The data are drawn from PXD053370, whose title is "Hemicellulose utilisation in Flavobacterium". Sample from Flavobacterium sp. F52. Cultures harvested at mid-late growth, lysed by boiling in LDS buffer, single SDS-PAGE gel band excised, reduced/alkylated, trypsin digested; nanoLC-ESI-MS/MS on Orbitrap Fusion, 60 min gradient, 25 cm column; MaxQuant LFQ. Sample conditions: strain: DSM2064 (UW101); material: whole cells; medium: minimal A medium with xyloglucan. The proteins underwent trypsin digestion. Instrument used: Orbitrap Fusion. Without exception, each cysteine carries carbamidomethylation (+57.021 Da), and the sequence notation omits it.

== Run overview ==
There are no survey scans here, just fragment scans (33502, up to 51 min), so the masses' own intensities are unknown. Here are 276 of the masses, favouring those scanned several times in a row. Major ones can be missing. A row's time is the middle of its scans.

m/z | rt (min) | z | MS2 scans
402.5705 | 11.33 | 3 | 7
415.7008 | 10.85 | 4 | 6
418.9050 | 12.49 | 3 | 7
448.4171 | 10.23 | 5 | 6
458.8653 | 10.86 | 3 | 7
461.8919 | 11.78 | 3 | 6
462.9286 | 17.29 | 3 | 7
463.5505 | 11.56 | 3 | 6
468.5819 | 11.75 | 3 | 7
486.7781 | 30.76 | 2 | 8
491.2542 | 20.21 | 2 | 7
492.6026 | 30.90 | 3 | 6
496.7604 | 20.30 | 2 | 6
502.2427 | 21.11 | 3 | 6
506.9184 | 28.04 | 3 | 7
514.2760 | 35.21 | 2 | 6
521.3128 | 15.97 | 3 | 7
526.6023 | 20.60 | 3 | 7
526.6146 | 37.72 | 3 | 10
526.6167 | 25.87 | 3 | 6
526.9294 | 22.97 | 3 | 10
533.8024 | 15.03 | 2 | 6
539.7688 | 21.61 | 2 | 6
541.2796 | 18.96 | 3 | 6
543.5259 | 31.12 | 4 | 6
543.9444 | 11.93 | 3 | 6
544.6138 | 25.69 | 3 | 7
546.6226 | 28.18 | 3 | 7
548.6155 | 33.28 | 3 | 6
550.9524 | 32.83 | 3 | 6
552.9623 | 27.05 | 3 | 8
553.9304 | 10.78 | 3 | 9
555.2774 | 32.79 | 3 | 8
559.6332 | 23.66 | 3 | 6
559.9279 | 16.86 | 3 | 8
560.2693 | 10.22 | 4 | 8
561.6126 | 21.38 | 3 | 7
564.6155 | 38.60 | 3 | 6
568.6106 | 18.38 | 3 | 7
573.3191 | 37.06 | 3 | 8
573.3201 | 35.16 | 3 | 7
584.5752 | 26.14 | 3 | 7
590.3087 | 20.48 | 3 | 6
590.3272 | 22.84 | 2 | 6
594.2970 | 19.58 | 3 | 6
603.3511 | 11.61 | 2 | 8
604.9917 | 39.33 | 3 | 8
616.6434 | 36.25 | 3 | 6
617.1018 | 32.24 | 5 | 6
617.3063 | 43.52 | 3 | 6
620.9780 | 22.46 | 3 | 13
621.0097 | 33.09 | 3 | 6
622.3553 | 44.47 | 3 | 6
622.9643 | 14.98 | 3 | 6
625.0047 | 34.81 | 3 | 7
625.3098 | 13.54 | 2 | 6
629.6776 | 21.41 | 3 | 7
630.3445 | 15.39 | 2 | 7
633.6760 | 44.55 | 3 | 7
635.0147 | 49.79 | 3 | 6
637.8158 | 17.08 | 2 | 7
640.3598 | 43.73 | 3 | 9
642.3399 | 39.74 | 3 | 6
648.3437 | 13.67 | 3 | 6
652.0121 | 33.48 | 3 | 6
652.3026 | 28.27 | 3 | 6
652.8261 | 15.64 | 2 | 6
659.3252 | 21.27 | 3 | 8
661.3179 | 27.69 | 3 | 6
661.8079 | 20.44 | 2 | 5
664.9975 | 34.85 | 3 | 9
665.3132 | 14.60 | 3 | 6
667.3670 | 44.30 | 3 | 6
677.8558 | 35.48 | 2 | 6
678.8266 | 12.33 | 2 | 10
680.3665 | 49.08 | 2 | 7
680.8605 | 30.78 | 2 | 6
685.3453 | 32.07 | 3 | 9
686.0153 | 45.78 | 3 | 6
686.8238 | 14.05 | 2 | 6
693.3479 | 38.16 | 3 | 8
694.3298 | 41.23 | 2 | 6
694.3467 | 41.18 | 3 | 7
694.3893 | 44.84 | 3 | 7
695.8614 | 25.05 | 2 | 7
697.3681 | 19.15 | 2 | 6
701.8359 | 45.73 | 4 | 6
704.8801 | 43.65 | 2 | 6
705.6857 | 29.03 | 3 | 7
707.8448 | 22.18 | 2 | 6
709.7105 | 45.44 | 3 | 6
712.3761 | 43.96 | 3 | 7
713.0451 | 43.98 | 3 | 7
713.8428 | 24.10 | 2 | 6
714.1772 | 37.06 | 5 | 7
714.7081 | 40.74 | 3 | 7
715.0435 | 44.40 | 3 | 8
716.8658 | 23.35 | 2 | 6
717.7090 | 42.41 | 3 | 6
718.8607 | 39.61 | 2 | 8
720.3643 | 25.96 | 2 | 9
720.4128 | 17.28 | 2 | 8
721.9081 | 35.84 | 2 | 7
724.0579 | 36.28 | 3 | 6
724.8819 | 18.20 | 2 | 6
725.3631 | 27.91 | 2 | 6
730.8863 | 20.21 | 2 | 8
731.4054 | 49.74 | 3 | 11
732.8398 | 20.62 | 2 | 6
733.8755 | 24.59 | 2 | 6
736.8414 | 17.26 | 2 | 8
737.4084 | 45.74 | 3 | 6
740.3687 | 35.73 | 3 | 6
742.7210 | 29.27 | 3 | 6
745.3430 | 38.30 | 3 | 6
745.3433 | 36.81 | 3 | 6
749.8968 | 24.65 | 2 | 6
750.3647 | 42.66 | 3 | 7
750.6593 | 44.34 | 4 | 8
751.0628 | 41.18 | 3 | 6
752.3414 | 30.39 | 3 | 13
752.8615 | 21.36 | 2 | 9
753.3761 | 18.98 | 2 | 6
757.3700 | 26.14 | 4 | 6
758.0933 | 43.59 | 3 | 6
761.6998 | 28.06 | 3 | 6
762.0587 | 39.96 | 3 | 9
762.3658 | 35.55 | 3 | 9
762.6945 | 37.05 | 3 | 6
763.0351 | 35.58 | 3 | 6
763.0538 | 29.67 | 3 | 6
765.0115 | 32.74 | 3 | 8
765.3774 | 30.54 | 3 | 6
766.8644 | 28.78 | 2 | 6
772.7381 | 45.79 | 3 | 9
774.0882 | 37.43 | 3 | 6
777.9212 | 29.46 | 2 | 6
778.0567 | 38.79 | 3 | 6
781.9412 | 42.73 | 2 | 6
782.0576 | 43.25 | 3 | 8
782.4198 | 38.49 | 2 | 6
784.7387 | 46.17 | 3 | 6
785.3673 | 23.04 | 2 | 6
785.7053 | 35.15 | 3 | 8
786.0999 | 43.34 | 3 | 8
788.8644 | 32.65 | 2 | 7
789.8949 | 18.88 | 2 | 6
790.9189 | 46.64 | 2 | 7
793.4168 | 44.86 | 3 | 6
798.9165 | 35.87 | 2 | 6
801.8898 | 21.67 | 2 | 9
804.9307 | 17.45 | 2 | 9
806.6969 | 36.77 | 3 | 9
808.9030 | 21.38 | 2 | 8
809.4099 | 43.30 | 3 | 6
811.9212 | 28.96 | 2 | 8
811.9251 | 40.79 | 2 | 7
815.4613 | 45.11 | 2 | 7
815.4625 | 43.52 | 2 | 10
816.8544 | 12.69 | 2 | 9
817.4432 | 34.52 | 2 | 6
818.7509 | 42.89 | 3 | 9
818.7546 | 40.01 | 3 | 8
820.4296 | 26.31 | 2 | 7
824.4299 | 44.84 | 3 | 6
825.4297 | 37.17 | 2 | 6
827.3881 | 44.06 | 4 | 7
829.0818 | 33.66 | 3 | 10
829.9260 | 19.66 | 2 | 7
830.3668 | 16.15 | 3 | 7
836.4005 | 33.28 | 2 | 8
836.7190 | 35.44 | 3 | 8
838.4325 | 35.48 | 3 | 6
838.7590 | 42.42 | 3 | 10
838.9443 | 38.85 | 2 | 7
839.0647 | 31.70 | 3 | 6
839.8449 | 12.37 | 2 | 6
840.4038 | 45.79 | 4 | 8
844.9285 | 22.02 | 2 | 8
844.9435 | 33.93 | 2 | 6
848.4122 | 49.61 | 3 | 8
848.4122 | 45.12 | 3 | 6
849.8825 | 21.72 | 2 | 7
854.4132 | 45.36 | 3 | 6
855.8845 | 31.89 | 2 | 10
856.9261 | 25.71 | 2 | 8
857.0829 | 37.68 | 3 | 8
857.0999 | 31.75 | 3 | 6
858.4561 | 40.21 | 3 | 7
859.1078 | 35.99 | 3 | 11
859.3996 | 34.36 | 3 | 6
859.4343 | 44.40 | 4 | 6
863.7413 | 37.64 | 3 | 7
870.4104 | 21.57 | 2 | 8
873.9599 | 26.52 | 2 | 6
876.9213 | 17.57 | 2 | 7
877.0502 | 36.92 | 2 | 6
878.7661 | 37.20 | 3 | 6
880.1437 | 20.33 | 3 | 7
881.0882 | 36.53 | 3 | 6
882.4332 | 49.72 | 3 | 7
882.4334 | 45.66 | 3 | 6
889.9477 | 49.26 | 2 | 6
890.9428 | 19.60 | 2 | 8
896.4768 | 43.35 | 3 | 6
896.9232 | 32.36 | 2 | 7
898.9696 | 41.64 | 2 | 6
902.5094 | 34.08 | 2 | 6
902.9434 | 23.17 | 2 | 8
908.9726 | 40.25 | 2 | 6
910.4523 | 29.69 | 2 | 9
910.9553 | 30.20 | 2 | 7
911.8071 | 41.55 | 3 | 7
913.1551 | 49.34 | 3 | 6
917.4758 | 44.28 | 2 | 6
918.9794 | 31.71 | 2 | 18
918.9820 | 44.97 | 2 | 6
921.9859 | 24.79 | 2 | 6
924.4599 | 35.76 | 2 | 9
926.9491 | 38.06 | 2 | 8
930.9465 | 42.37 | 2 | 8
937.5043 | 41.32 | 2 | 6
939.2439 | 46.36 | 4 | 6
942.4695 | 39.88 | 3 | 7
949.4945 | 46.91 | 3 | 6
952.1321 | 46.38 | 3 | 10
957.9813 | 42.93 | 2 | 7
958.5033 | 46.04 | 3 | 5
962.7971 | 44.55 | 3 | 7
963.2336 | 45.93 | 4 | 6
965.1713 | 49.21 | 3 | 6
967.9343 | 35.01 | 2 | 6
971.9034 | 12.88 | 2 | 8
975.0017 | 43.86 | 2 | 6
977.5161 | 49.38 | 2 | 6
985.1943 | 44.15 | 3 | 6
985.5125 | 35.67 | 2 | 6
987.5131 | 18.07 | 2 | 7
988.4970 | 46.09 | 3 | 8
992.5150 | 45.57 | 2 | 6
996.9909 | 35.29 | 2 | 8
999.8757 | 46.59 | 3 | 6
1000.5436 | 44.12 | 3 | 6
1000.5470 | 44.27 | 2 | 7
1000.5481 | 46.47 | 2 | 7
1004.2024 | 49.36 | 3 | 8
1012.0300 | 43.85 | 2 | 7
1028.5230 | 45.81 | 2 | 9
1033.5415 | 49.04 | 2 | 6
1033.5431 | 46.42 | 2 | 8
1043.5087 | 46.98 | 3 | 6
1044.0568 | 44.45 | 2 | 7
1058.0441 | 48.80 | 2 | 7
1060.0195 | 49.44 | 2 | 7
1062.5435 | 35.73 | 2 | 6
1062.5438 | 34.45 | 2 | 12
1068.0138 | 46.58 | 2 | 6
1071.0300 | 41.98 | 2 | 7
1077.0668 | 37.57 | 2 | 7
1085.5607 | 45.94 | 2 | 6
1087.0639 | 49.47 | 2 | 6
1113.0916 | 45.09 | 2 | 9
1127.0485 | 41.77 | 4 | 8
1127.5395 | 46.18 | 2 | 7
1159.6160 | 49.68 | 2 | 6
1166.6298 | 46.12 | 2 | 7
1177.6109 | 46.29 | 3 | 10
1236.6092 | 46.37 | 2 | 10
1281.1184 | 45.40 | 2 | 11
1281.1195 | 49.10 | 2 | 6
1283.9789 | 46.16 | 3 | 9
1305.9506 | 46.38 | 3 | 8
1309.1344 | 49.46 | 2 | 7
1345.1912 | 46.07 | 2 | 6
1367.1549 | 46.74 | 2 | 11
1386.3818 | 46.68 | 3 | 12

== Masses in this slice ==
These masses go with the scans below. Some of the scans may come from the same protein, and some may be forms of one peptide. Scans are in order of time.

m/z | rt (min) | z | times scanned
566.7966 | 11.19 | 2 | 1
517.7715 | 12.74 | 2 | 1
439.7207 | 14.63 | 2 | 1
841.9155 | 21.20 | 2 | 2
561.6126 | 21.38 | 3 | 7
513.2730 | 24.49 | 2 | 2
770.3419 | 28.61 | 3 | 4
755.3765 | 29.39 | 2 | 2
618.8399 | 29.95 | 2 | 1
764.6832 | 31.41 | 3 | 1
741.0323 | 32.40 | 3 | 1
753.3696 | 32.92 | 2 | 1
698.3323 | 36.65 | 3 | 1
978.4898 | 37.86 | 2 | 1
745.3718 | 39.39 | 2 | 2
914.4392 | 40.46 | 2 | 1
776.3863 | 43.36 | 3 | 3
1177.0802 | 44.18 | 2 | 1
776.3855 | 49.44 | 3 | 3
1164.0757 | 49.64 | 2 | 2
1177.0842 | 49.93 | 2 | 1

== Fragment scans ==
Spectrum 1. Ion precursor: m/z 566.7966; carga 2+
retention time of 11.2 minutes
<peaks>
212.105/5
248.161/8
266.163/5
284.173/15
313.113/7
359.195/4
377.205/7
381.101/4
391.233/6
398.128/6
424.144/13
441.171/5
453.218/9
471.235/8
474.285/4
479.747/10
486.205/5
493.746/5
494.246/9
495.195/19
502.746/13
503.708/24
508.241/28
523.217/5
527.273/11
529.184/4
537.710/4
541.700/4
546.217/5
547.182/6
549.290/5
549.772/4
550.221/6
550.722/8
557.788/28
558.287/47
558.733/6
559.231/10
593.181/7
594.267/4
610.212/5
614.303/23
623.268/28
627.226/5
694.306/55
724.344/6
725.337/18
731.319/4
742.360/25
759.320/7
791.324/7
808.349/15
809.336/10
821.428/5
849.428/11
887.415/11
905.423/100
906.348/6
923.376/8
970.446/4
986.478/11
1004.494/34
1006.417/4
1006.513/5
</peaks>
Fragment assignments:
284.173 y2 +HK
527.273 y4 +GW
614.303 y5 +S
742.360 y6 +Q
905.423 y7 +Y
453.218 y7++
1004.494 y8 +V
502.746 y8++
391.233 b3 +KVY
849.428 b7
986.478 b8 +H
493.746 b8++
266.163 y2-H2O
724.344 y6-H2O
725.337 y6-NH3
887.415 y7-H2O
494.246 y8-NH3++
821.428 a7
557.788 precursor-H2O++
558.287 precursor-NH3++
Candidates:
1) KVYQSGWHK (0.99)

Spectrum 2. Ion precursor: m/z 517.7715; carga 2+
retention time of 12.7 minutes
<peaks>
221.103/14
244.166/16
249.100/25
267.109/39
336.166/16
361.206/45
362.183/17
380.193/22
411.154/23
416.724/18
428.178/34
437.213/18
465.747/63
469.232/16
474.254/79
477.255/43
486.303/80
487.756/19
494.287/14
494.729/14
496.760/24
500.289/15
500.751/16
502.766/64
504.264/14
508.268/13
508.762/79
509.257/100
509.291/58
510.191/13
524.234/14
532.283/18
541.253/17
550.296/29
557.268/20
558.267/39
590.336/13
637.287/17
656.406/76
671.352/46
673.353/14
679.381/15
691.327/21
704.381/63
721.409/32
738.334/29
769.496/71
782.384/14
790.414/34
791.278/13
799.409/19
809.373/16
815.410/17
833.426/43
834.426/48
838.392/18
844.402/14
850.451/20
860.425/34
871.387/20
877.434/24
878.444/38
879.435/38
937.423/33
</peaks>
Fragment assignments:
494.287 y3 +YRR
721.409 y5 +NI
361.206 y5++
850.451 y6 +E
474.254 y7++ +P
428.178 b4
541.253 b5 +I
860.425 b7 +YR
477.255 y3-NH3
590.336 y4-NH3
704.381 y5-NH3
833.426 y6-NH3
416.724 y6-H2O++
465.747 y7-NH3++
411.154 b4-NH3
524.234 b5-NH3
508.762 precursor-H2O++
509.257 precursor-NH3++
Candidates:
1) SPENIYRR (0.99)
Another precursor seems to contribute: EHLGLPNKK, charge 2, m/z 518.30; its peaks: b2 267.109, b3 380.193, b4 437.213, y4 486.303, b5 550.296, y6 656.406, y7 769.496

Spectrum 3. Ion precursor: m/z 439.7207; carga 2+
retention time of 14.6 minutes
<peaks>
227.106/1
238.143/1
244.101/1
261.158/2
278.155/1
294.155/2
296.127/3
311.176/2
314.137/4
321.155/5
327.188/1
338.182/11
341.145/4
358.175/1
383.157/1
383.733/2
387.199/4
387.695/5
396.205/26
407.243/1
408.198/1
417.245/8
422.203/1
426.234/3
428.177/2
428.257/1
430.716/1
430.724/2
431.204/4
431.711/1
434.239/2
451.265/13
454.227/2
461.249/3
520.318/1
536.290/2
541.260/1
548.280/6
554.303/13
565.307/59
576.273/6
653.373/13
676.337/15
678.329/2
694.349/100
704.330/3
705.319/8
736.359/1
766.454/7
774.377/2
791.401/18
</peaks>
Against scan 2, the neutral mass is about 156.10 Da lighter. The peaks in common include that scan's b4 and b5. Shifted by that mass, divided by the ion's charge: that scan's b7 to 704.330 (b6 here), y3 to 338.182 (y2 here), y5 to 565.307 (y4 here), y6 to 694.349 (y5 here), y7++ to 396.205 (y6++ here).
Fragment assignments:
338.182 y2 +YR
451.265 y3 +I
565.307 y4 +N
694.349 y5 +E
791.401 y6 +P
396.205 y6++
314.137 b3 +SPE
428.177 b4 +N
541.260 b5 +I
704.330 b6 +Y
321.155 y2-NH3
434.239 y3-NH3
548.280 y4-NH3
676.337 y5-H2O
774.377 y6-NH3
387.199 y6-H2O++
387.695 y6-NH3++
430.716 precursor-H2O++
431.204 precursor-NH3++
341.145 internal PEN
454.227 internal PENI
Candidates:
1) SPENIYR (0.99)
Another precursor seems to contribute: ILVHGVGGK, charge 2, m/z 440.27; its peaks: y5 417.245, y6 554.303, y7 653.373, y8 766.454

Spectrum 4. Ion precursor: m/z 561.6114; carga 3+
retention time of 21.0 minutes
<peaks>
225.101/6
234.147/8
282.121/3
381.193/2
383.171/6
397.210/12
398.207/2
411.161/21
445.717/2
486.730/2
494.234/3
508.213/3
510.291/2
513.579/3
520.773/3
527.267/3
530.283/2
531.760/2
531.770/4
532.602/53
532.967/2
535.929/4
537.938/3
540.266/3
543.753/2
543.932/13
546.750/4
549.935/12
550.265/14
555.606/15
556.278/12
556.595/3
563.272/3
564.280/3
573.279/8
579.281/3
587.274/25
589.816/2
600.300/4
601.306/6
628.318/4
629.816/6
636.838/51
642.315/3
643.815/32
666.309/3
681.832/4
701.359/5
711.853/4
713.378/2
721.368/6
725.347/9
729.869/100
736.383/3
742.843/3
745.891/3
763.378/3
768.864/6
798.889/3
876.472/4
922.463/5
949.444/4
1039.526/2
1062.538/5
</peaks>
Fragment assignments:
234.147 y2 +SK
397.210 y3 +Y
510.291 y4 +L
922.463 y7 +EPW
636.838 y10++ +PPR
701.359 y11++ +E
729.869 y12++ +G
532.602 y13+++ +H
225.101 b2 +SH
282.121 b3 +G
411.161 b4 +E
508.213 b5 +P
494.234 b9++
587.274 b10++ +W
643.815 b11++ +L
725.347 b12++ +Y
768.864 b13++ +S
555.606 precursor-H2O+++
550.265 internal WLYS
Candidates:
1) SHGEPPREPWLYSK (0.99)

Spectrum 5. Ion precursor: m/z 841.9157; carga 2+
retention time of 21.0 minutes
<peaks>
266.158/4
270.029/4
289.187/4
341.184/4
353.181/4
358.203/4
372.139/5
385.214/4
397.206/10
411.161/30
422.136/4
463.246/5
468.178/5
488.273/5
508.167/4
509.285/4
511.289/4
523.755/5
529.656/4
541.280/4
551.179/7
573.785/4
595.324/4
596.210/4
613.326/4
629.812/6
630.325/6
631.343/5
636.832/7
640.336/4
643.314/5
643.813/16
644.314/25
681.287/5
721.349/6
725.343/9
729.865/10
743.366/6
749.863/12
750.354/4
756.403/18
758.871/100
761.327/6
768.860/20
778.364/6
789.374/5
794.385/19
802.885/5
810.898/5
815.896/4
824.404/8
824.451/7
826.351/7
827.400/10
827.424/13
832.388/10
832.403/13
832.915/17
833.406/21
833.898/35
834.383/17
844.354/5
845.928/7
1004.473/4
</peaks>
The same neutral mass as scan 4, at another charge and at about the same time. Recurring here: scan 4's b4, b11++, b12++, b13++, y3, y10++ and y12++.
Fragment assignments:
397.206 y3 +YSK
636.832 y10++
729.865 y12++ +GE
411.161 b4
643.813 b11++
725.343 b12++ +Y
768.860 b13++ +S
721.349 y12-NH3++
832.915 precursor-H2O++
833.406 precursor-NH3++
644.314 b11++ isotope
Candidates:
1) SHGEPPREPWLYSK (0.90)

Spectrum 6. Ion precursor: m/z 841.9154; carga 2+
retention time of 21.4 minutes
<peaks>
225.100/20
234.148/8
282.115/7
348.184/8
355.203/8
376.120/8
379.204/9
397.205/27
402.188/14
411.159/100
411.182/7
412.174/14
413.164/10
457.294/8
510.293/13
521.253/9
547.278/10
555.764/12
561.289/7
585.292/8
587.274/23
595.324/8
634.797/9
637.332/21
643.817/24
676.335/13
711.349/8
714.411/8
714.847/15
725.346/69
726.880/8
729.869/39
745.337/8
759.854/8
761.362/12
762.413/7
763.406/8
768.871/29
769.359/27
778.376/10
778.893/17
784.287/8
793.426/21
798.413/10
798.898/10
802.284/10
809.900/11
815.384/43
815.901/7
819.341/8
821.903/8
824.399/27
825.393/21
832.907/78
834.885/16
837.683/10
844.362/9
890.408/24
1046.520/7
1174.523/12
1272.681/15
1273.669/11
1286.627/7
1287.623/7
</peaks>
Same precursor as scan 5 and at about the same time. Shared peaks include scan 5's b4, b11++, b12++, b13++, y3 and y12++.
Fragment assignments:
234.148 y2 +SK
397.205 y3 +Y
510.293 y4 +L
793.426 y6 +PW
1272.681 y10
729.869 y12++ +GE
798.413 y13++ +H
225.100 b2 +SH
282.115 b3 +G
411.159 b4 +E
761.362 b7 +PPR
890.408 b8 +E
587.274 b10++ +PW
1286.627 b11 +L
643.817 b11++
725.346 b12++ +Y
768.871 b13++ +S
379.204 y3-H2O
759.854 b13-H2O++
832.907 precursor-H2O++
1287.623 b11 isotope
Candidates:
1) SHGEPPREPWLYSK (0.99)

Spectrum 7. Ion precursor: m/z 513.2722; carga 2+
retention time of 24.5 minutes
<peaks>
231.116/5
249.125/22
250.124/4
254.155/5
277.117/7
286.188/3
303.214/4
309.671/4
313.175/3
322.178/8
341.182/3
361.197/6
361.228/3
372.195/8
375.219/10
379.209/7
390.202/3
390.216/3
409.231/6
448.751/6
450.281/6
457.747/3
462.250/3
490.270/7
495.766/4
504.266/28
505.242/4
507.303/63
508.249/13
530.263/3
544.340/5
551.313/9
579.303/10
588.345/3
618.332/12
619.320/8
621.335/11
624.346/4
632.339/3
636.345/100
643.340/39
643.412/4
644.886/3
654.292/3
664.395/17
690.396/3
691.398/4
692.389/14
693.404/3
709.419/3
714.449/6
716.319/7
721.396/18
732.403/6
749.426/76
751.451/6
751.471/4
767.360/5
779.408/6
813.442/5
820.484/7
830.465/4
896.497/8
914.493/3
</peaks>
Fragment assignments:
303.214 y2 +RK
450.281 y3 +F
507.303 y4 +G
254.155 y4++
636.345 y5 +E
749.426 y6 +L
375.219 y6++
896.497 y7 +F
448.751 y7++
277.117 b2 +EF
390.202 b3 +L
286.188 y2-NH3
618.332 y5-H2O
619.320 y5-NH3
309.671 y5-H2O++
732.403 y6-NH3
372.195 b3-H2O
249.125 a2
504.266 precursor-H2O++
361.197 internal GFR
Candidates:
1) EFLEGFRK (0.99)

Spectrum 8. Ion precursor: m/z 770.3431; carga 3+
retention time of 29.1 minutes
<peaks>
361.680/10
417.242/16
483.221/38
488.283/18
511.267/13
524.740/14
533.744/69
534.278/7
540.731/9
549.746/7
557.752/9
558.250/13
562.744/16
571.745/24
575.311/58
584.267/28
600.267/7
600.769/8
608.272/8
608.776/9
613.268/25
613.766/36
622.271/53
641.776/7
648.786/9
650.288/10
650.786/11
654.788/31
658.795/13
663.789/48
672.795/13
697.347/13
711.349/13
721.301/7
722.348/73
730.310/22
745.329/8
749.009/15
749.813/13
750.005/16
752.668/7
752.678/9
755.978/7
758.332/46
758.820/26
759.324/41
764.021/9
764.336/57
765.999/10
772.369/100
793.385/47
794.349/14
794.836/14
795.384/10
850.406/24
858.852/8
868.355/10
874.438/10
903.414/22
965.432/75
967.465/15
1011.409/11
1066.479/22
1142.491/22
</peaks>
Fragment assignments:
417.242 y3 +ELR
488.283 y4 +A
575.311 y5 +S
722.348 y6 +M(+15.99)
361.680 y6++
793.385 y7 +A
850.406 y8 +G
965.432 y9 +N(+0.98)
483.221 y9++
1066.479 y10 +T
533.744 y10++
584.267 y11++ +T
648.786 y12++ +E
749.813 y14++ +DS
511.267 b4
697.347 b5 +W
1142.491 b10
571.745 b10++
622.271 b11++ +T
672.795 b12++ +T
730.310 b13++ +N(+0.98)
758.820 b14++ +G
794.349 b15++ +A
1011.409 b19++
524.740 y10-H2O++
562.744 b10-H2O++
613.268 b11-H2O++
663.789 b12-H2O++
721.301 b13-H2O++
858.852 b16-H2O++
749.009 precursor-CH4SO+++
764.336 precursor-H2O+++
534.278 internal PLHW
613.766 b11-H2O++ isotope
759.324 b14++ isotope
Candidates:
1) YPLHWGGDSETTN(+0.98)GAM(+15.99)SAELR (0.99)

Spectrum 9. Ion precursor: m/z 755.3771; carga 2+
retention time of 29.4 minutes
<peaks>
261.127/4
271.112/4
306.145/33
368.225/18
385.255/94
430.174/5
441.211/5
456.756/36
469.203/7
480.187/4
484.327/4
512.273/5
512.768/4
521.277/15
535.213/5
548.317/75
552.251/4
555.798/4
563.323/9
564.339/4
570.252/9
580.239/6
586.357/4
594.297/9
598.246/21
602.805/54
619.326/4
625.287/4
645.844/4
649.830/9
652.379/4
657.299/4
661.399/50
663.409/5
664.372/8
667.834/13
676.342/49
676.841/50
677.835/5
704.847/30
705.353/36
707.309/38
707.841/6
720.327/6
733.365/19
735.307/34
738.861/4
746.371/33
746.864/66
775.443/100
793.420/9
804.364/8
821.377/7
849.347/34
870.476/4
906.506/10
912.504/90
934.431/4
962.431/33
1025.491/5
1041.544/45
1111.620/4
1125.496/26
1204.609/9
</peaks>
Fragment assignments:
385.255 y3 +PLR
548.317 y4 +Y
661.399 y5 +L
775.443 y6 +N
912.504 y7 +H
456.756 y7++
1041.544 y8 +E
521.277 y8++
1204.609 y9 +Y
602.805 y9++
676.342 y10++ +F
704.847 y11++ +G
306.145 b3 +TGF
469.203 b4 +Y
598.246 b5 +E
735.307 b6 +H
849.347 b7 +N
962.431 b8 +L
1125.496 b9 +Y
368.225 y3-NH3
512.273 y8-H2O++
512.768 y8-NH3++
594.297 y9-NH3++
667.834 y10-NH3++
580.239 b5-H2O
441.211 a4
570.252 a5
707.309 a6
746.371 precursor-H2O++
746.864 precursor-NH3++
430.174 internal YEH
676.841 y10++ isotope
705.353 y11++ isotope
Candidates:
1) TGFYEHNLYPLR (0.99)

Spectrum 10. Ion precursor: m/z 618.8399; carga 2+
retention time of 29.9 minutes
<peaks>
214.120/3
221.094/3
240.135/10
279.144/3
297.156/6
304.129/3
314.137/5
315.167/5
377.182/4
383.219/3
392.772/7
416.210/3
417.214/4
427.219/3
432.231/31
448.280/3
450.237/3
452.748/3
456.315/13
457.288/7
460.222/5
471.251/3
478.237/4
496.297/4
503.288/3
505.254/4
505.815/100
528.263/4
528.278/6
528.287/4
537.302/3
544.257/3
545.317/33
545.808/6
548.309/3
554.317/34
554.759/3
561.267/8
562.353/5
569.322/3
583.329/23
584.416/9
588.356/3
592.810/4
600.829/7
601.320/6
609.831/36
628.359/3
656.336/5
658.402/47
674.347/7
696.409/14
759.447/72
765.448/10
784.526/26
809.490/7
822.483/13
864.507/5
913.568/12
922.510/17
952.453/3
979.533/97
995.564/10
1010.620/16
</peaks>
Fragment assignments:
432.231 y3 +WAR
545.317 y4 +I
658.402 y5 +L
759.447 y6 +T
922.510 y7 +Y
979.533 y8 +G
554.317 y9++ +K
315.167 b3 +EKG
528.287 y4-NH3
545.808 y9-NH3++
240.135 b2-H2O
297.156 b3-H2O
460.222 b4-H2O
561.267 b5-H2O
674.347 b6-H2O
609.831 precursor-H2O++
450.237 internal KGYT
Candidates:
1) EKGYTLIWAR (0.99)

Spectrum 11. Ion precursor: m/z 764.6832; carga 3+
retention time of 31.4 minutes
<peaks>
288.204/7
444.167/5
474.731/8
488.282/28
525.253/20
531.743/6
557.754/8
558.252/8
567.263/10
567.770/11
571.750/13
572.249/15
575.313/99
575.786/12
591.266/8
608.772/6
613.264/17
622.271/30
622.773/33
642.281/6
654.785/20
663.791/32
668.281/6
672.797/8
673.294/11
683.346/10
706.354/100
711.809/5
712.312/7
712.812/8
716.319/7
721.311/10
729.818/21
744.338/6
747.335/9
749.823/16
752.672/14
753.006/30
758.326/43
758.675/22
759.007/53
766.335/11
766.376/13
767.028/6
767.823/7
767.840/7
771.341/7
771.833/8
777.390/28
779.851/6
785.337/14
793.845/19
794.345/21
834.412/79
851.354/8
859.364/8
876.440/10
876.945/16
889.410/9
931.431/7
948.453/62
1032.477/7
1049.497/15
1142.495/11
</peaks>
Compared with scan 8, the neutral mass is about 16.98 Da lighter. Shared peaks include scan 8's b10, b10++, b11++, b12++, y4 and y5. Shifted by that mass, divided by the ion's charge: scan 8's y9 to 948.453, y9++ to 474.731, y10 to 1049.497, y10++ to 525.253.
Fragment assignments:
288.204 y2 +LR
488.282 y4 +AE
575.313 y5 +S
706.354 y6 +M
777.390 y7 +A
834.412 y8 +G
948.453 y9 +N
474.731 y9++
1049.497 y10 +T
525.253 y10++
1142.495 b10
571.750 b10++
622.271 b11++ +T
672.797 b12++ +T
729.818 b13++ +N
758.326 b14++ +G
793.845 b15++ +A
859.364 b16++ +M
931.431 y9-NH3
1032.477 y10-NH3
567.263 y11-NH3++
613.264 b11-H2O++
663.791 b12-H2O++
721.311 b13-NH3++
785.337 b15-NH3++
758.675 precursor-H2O+++
759.007 precursor-NH3+++
567.770 y11-NH3++ isotope
572.249 b10++ isotope
622.773 b11++ isotope
673.294 b12++ isotope
794.345 b15++ isotope
Candidates:
1) YPLHWGGDSETTNGAMSAELR (0.90)

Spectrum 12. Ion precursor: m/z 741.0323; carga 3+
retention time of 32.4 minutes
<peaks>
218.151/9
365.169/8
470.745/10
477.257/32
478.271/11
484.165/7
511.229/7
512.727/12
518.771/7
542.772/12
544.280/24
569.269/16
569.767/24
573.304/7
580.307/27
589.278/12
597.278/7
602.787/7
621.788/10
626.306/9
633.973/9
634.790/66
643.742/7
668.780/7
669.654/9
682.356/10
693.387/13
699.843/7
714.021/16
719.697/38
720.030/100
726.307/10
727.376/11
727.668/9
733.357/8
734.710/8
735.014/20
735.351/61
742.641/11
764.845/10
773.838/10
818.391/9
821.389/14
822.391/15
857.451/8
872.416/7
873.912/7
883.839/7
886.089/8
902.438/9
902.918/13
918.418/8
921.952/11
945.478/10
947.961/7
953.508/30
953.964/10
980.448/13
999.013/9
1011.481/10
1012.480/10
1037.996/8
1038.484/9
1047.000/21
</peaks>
Fragment assignments:
218.151 y2 +AK
580.307 y5 +YAQ
693.387 y6 +I
953.508 y8 +PY
477.257 y8++
542.772 y9++ +M
953.964 y15++
1011.481 y16++ +D
1047.000 y17++ +A
512.727 b8++
569.269 b9++ +L
634.790 b10++ +M
764.845 b12++ +PY
821.389 b13++ +I
902.918 b14++ +Y
1037.996 b17++ +AQA
1038.484 y17-NH3++
719.697 precursor-CH4SO+++
735.014 precursor-H2O+++
735.351 precursor-NH3+++
Candidates:
1) KADNM(+15.99)RYELMPYIYAQAK (0.99)

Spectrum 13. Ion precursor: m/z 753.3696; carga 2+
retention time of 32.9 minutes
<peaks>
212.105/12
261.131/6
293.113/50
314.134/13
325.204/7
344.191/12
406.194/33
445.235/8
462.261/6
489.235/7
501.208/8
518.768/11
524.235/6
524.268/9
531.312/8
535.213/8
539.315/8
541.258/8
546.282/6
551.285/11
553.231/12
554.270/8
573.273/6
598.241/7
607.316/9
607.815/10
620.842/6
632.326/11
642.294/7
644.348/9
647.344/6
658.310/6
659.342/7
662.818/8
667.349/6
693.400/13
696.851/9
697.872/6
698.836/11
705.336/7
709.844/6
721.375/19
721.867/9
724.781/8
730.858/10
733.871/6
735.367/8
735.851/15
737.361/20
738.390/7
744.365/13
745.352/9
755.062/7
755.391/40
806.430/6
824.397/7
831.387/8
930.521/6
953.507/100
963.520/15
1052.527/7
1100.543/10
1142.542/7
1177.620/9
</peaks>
Fragment assignments:
953.507 y8
1100.543 y9 +M(+15.99)
607.316 y10++ +L
293.113 b2 +YE
406.194 b3 +L
553.231 b4 +M(+15.99)
489.235 b4-CH4SO
721.375 precursor-CH4SO++
744.365 precursor-H2O++
607.815 y10++ isotope
Candidates:
1) YELM(+15.99)PYIYAQAK (0.90)

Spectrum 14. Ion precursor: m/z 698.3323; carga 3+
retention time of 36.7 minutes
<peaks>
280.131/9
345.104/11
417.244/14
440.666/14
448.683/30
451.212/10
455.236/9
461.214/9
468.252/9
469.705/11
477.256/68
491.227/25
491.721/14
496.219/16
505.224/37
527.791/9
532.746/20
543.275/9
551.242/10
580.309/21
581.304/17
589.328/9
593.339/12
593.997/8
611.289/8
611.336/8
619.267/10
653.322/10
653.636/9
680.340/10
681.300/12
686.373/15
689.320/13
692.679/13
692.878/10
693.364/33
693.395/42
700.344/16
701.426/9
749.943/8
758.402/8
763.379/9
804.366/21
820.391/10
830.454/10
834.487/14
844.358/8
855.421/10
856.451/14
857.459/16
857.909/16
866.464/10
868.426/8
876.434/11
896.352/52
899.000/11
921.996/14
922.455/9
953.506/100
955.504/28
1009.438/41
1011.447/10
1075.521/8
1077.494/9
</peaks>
Relative to scan 12, the neutral mass is about 128.10 Da lighter. Shared peaks include that scan's y5, y6, y8 and y8++. Shifted by that mass, divided by the ion's charge: scan 12's b8++ to 448.683 (b7++ here), b9++ to 505.224 (b8++ here).
Fragment assignments:
417.244 y4
580.309 y5 +Y
693.395 y6 +I
856.451 y7 +Y
953.506 y8 +P
477.256 y8++
896.352 b7
448.683 b7++
1009.438 b8 +L
505.224 b8++
619.267 b10++ +MP
496.219 b8-H2O++
Candidates:
1) ADNM(+15.99)RYELMPYIYAQAK (0.90)

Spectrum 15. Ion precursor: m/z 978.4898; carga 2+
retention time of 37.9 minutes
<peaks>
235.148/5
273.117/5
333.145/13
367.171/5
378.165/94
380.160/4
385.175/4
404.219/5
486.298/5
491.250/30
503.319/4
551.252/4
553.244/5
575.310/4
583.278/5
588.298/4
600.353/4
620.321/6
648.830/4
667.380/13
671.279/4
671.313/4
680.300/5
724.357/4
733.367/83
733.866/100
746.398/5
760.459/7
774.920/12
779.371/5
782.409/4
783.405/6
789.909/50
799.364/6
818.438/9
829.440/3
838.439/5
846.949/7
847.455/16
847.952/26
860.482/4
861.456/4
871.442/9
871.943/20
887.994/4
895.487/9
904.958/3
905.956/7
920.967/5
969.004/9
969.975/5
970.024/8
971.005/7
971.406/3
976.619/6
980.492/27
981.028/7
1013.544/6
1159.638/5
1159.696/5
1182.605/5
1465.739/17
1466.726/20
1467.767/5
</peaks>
Fragment assignments:
667.380 y5
782.409 y6 +D
895.487 y7 +I
1182.605 y9 +TW
620.321 y10++ +G
1465.739 y12 +PE
733.367 y12++
789.909 y13++ +L
871.442 y14++ +Y
920.967 y15++ +V
378.165 b3 +DVY
491.250 b4 +L
588.298 b5 +P
486.298 y4-H2O
724.357 y12-H2O++
969.975 precursor-NH3++
733.866 y12++ isotope
Candidates:
1) DVYLPEGTWIDYQTKK (0.99)

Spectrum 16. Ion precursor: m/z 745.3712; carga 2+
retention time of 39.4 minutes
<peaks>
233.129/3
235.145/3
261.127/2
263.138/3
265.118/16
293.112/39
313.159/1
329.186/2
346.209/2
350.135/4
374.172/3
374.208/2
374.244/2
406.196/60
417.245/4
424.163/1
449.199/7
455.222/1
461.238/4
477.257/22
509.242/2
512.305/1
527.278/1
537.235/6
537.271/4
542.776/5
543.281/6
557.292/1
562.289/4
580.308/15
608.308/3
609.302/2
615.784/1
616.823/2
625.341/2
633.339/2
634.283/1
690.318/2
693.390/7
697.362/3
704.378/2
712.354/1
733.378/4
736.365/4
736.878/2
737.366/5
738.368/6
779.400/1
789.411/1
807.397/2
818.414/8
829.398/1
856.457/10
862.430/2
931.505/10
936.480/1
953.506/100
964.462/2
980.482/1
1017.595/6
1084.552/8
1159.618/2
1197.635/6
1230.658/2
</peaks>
Against scan 13, the neutral mass is about 16.00 Da lighter. Shared peaks include that scan's b2, b3 and y8. Moved by the same mass: that scan's b4 to 537.235, y9 to 1084.552.
Fragment assignments:
346.209 y3 +QAK
417.245 y4 +A
580.308 y5 +Y
693.390 y6 +I
856.457 y7 +Y
953.506 y8 +P
477.257 y8++
1084.552 y9 +M
542.776 y9++
1197.635 y10 +L
293.112 b2 +YE
406.196 b3 +L
537.235 b4 +M
634.283 b5 +P
329.186 y3-NH3
936.480 y8-NH3
265.118 a2
509.242 a4
736.365 precursor-H2O++
374.172 internal ELM
374.208 internal PYI
537.271 internal PYIY
608.308 internal PYIYA
543.281 y9++ isotope
Candidates:
1) YELMPYIYAQAK (0.99)

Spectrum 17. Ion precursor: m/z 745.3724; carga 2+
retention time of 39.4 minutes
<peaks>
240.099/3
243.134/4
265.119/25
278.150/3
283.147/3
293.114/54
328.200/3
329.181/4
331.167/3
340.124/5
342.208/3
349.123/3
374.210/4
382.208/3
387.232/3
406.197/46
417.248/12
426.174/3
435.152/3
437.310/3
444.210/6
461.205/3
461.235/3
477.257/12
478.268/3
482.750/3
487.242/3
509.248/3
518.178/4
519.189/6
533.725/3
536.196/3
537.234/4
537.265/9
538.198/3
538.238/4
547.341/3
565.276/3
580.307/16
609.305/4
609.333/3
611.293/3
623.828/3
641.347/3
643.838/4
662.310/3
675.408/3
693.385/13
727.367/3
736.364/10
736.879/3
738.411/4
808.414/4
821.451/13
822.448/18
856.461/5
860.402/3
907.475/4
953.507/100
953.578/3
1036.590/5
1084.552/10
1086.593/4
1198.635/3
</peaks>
The same precursor as scan 16 and at about the same time. The peaks in common include that scan's b4, y4, y5, y6, y7, y8, y8++ and y9.
Fragment assignments:
417.248 y4
580.307 y5 +Y
693.385 y6 +I
856.461 y7 +Y
953.507 y8 +P
477.257 y8++
1084.552 y9 +M
293.114 b2 +YE
406.197 b3 +L
537.234 b4 +M
328.200 y3-H2O
329.181 y3-NH3
265.119 a2
736.364 precursor-H2O++
243.134 internal EL
374.210 internal PYI
Candidates:
1) YELMPYIYAQAK (0.99)

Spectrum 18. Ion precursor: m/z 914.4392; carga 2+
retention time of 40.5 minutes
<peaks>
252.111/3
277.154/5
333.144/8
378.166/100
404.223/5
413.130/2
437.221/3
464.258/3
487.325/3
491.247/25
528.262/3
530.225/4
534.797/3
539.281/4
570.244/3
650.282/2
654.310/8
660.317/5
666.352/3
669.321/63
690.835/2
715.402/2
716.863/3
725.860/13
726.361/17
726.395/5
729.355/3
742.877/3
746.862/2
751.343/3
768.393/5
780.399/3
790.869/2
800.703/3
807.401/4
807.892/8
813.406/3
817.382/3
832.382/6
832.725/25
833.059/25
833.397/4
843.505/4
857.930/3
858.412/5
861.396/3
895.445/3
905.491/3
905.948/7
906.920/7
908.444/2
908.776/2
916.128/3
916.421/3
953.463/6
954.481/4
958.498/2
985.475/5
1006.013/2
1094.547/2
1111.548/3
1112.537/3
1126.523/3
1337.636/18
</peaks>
Against scan 15, this peptide measures about 128.10 Da lighter. Recurring here: scan 15's b3 and b4. Moved by the same mass, divided by the ion's charge: scan 15's y5 to 539.281 (y4 here), y6 to 654.310 (y5 here), y12 to 1337.636 (y11 here), y12++ to 669.321 (y11++ here), y13++ to 725.860 (y12++ here).
Fragment assignments:
539.281 y4
654.310 y5 +D
953.463 y7 +WI
1111.548 y9 +GT
1337.636 y11 +PE
669.321 y11++
725.860 y12++ +L
807.401 y13++ +Y
378.166 b3 +DVY
491.247 b4 +L
660.317 y11-H2O++
716.863 y12-H2O++
905.948 precursor-NH3++
277.154 internal YL
726.361 y12++ isotope
Candidates:
1) DVYLPEGTWIDYQTK (0.99)

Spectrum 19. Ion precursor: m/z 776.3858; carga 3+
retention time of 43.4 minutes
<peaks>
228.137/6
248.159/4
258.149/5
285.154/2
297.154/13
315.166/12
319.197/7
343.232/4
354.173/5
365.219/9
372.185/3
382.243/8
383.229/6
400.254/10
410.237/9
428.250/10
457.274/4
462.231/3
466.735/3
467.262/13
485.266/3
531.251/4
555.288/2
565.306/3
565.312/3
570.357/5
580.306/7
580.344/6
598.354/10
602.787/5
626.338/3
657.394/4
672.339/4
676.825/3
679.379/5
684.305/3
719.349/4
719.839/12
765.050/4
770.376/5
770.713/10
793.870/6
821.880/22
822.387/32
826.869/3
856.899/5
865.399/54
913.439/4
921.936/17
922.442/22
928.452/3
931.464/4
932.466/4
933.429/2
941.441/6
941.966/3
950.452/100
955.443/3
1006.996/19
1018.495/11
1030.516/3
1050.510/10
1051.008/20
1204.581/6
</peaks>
Fragment assignments:
248.159 y2 +TK
319.197 y3 +A
580.306 y6 +GGF
679.379 y7 +V
931.464 y9 +HD
1018.495 y10 +S
1204.581 y11 +W
602.787 y11++
719.839 y13++ +SF
821.880 y15++ +GF
865.399 y16++ +S
921.936 y17++ +L
950.452 y18++ +G
1006.996 y19++ +L
1050.510 y20++ +S
228.137 b3 +GGL
315.166 b4 +S
428.250 b5 +L
485.266 b6 +G
598.354 b7 +L
913.439 y9-H2O
941.441 y18-H2O++
297.154 b4-H2O
410.237 b5-H2O
467.262 b6-H2O
580.344 b7-H2O
922.442 b19-H2O++
400.254 a5
457.274 a6
570.357 a7
770.376 precursor-H2O+++
770.713 precursor-NH3+++
822.387 y15++ isotope
932.466 y9 isotope
1051.008 y20++ isotope
Candidates:
1) GGLSLGLSGFSFWSHDVGGFATK (0.99)

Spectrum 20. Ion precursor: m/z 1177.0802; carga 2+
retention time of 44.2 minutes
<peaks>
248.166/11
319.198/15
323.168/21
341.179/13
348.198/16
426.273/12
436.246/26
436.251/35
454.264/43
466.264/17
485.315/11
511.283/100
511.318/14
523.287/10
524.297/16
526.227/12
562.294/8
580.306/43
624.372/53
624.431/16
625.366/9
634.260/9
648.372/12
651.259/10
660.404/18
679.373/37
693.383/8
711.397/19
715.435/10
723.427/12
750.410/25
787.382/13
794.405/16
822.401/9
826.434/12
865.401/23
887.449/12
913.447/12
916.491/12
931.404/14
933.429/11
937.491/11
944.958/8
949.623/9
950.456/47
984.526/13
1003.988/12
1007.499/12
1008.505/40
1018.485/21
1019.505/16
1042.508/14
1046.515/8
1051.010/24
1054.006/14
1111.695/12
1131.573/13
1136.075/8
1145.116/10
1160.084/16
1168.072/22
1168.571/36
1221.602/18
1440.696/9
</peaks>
Relative to scan 19, this peptide measures about 26.01 Da heavier. The peaks in common include that scan's y3, y6, y7, y10, y16++ and y18++. Shifted by that mass: scan 19's b4 to 341.179, b5 to 454.264, b6 to 511.283, b7 to 624.372.
Fragment assignments:
319.198 y3 +ATK
466.264 y4 +F
523.287 y5 +G
580.306 y6 +G
679.373 y7 +V
794.405 y8 +D
1018.485 y10 +SH
865.401 y16++
950.456 y18++ +GL
341.179 b4
454.264 b5 +L
511.283 b6 +G
624.372 b7 +L
711.397 b8 +S
887.449 b17++
562.294 y6-H2O
913.447 y9-H2O
323.168 b4-H2O
436.251 b5-H2O
693.383 b8-H2O
750.410 b9-H2O
984.526 b11-H2O
1131.573 b12-H2O
1168.072 precursor-H2O++
1168.571 precursor-NH3++
Candidates:
1) (+26.02)-GGLSLGLSGFSFWSHDVGGFATK (0.90)

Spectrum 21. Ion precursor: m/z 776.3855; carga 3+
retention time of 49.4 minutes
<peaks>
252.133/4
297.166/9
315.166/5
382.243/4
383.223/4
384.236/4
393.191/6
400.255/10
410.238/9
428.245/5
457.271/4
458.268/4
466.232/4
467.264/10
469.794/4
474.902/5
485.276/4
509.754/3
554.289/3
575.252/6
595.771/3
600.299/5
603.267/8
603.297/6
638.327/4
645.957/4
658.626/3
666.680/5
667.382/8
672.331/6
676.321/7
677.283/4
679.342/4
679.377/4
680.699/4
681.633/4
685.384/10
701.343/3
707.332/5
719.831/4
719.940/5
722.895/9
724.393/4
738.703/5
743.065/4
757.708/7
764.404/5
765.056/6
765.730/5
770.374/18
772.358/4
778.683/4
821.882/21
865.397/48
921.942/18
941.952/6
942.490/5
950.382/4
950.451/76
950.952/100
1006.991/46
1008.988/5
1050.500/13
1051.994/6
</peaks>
Same precursor as scan 19, but 6 min later. Shared peaks include that scan's y7, y13++, y15++, y16++, y17++, y18++, y19++ and y20++.
Fragment assignments:
679.377 y7
466.232 y9++ +HD
509.754 y10++ +S
676.321 y12++ +FW
719.831 y13++ +S
821.882 y15++ +GF
865.397 y16++ +S
921.942 y17++ +L
950.451 y18++ +G
1006.991 y19++ +L
1050.500 y20++ +S
315.166 b4
428.245 b5 +L
485.276 b6 +G
685.384 b8 +LS
941.952 y18-NH3++
410.238 b5-H2O
467.264 b6-H2O
667.382 b8-H2O
724.393 b9-H2O
400.255 a5
457.271 a6
770.374 precursor-H2O+++
950.952 y18++ isotope
Candidates:
1) GGLSLGLSGFSFWSHDVGGFATK (0.99)

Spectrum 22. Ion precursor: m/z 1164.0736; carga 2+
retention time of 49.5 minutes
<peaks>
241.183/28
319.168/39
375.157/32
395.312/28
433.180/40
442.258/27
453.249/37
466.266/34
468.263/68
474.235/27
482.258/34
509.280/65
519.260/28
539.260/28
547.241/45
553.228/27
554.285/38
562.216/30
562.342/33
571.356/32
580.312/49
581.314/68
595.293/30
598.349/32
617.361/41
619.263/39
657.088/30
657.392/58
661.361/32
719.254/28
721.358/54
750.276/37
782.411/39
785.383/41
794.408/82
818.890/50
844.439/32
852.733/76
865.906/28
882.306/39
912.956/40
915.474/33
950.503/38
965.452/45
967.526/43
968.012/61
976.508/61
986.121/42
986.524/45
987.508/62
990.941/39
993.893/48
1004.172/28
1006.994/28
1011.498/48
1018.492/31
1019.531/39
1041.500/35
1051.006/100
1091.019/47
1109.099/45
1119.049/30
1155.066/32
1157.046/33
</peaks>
Same neutral mass as scan 19, at another charge, but 6 min later. The peaks in common include that scan's b7, y6, y10 and y19++.
Fragment assignments:
466.266 y4
580.312 y6 +GG
794.408 y8 +DV
1018.492 y10 +SH
1006.994 y19++
598.349 b7
976.508 b11
1091.019 b22++
661.361 y7-H2O
1041.500 y20-H2O++
1155.066 precursor-H2O++
Candidates:
1) GGLSLGLSGFSFWSHDVGGFATK (0.90)

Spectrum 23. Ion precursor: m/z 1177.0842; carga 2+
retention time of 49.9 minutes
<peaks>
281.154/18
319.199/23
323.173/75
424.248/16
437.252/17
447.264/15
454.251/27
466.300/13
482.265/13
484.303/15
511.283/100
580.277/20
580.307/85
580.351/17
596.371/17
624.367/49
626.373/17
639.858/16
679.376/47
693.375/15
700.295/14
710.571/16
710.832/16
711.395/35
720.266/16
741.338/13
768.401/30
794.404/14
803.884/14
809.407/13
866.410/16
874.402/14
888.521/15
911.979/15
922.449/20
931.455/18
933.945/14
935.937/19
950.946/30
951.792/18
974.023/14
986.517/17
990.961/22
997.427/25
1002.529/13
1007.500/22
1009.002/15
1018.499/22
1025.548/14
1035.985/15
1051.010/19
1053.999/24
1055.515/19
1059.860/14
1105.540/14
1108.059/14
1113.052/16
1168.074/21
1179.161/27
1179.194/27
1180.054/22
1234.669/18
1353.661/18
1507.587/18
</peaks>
Fragment assignments:
319.199 y3 +ATK
580.307 y6 +GGF
679.376 y7 +V
794.404 y8 +D
931.455 y9 +H
1018.499 y10 +S
511.283 b6
624.367 b7 +L
711.395 b8 +S
1002.529 b11 +GFS
710.832 y13-H2O++
323.173 b4-H2O
1009.002 b20-H2O++
596.371 a7
1168.074 precursor-H2O++
Candidates:
1) (+26.02)-GGLSLGLSGFSFWSHDVGGFATK (0.40)

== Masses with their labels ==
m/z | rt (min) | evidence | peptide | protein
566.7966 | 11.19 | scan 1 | KVYQSGWHK | Alpha-xylosidase (A0AAC9D1D9)
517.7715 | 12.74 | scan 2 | SPENIYRR | Alpha-xylosidase (A0AAC9D1D9)
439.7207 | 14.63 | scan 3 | SPENIYR | Alpha-xylosidase (A0AAC9D1D9)
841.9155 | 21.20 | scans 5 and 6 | SHGEPPREPWLYSK | Alpha-xylosidase (A0AAC9D1D9)
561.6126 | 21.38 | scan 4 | SHGEPPREPWLYSK | Alpha-xylosidase (A0AAC9D1D9)
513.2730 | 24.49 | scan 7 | EFLEGFRK | Alpha-xylosidase (A0AAC9D1D9)
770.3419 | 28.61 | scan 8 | YPLHWGGDSETTN(+0.98)GAM(+15.99)SAELR | Alpha-xylosidase (A0AAC9D1D9)
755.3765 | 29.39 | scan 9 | TGFYEHNLYPLR | Alpha-xylosidase (A0AAC9D1D9)
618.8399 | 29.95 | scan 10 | EKGYTLIWAR | Alpha-xylosidase (A0AAC9D1D9)
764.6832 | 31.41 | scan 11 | YPLHWGGDSETTNGAMSAELR | Alpha-xylosidase (A0AAC9D1D9)
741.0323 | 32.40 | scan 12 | KADNM(+15.99)RYELMPYIYAQAK | Alpha-xylosidase (A0AAC9D1D9)
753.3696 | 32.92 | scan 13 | YELM(+15.99)PYIYAQAK | Alpha-xylosidase (A0AAC9D1D9)
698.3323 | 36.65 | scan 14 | ADNM(+15.99)RYELMPYIYAQAK | Alpha-xylosidase (A0AAC9D1D9)
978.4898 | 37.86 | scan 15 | DVYLPEGTWIDYQTKK | Alpha-xylosidase (A0AAC9D1D9)
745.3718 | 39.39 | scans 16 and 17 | YELMPYIYAQAK | Alpha-xylosidase (A0AAC9D1D9)
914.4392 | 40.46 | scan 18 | DVYLPEGTWIDYQTK | Alpha-xylosidase (A0AAC9D1D9)
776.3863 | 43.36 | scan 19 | GGLSLGLSGFSFWSHDVGGFATK | Alpha-xylosidase (A0AAC9D1D9)
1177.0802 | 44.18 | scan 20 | (+26.02)-GGLSLGLSGFSFWSHDVGGFATK | Alpha-xylosidase (A0AAC9D1D9)
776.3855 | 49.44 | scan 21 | GGLSLGLSGFSFWSHDVGGFATK | Alpha-xylosidase (A0AAC9D1D9)
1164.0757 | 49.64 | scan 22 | GGLSLGLSGFSFWSHDVGGFATK | Alpha-xylosidase (A0AAC9D1D9)
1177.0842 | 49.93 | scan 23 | (+26.02)-GGLSLGLSGFSFWSHDVGGFATK (only a guess) | Alpha-xylosidase (A0AAC9D1D9), if the peptide is right

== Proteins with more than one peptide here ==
- Scans 1, 2, 3, 4, 5, 6, 7, 8, 9, 10, 11, 12, 13, 14, 15, 16, 17, 18, 19, 20, 21 and 22: 14 peptides of Alpha-xylosidase (yicI_1, A0AAC9D1D9, Flavobacterium anhuiense). These scans cover residues 493-504, 516-525, 534-585, 598-636 and 685-708 of its 799 residues. Scan 23 may belong here too.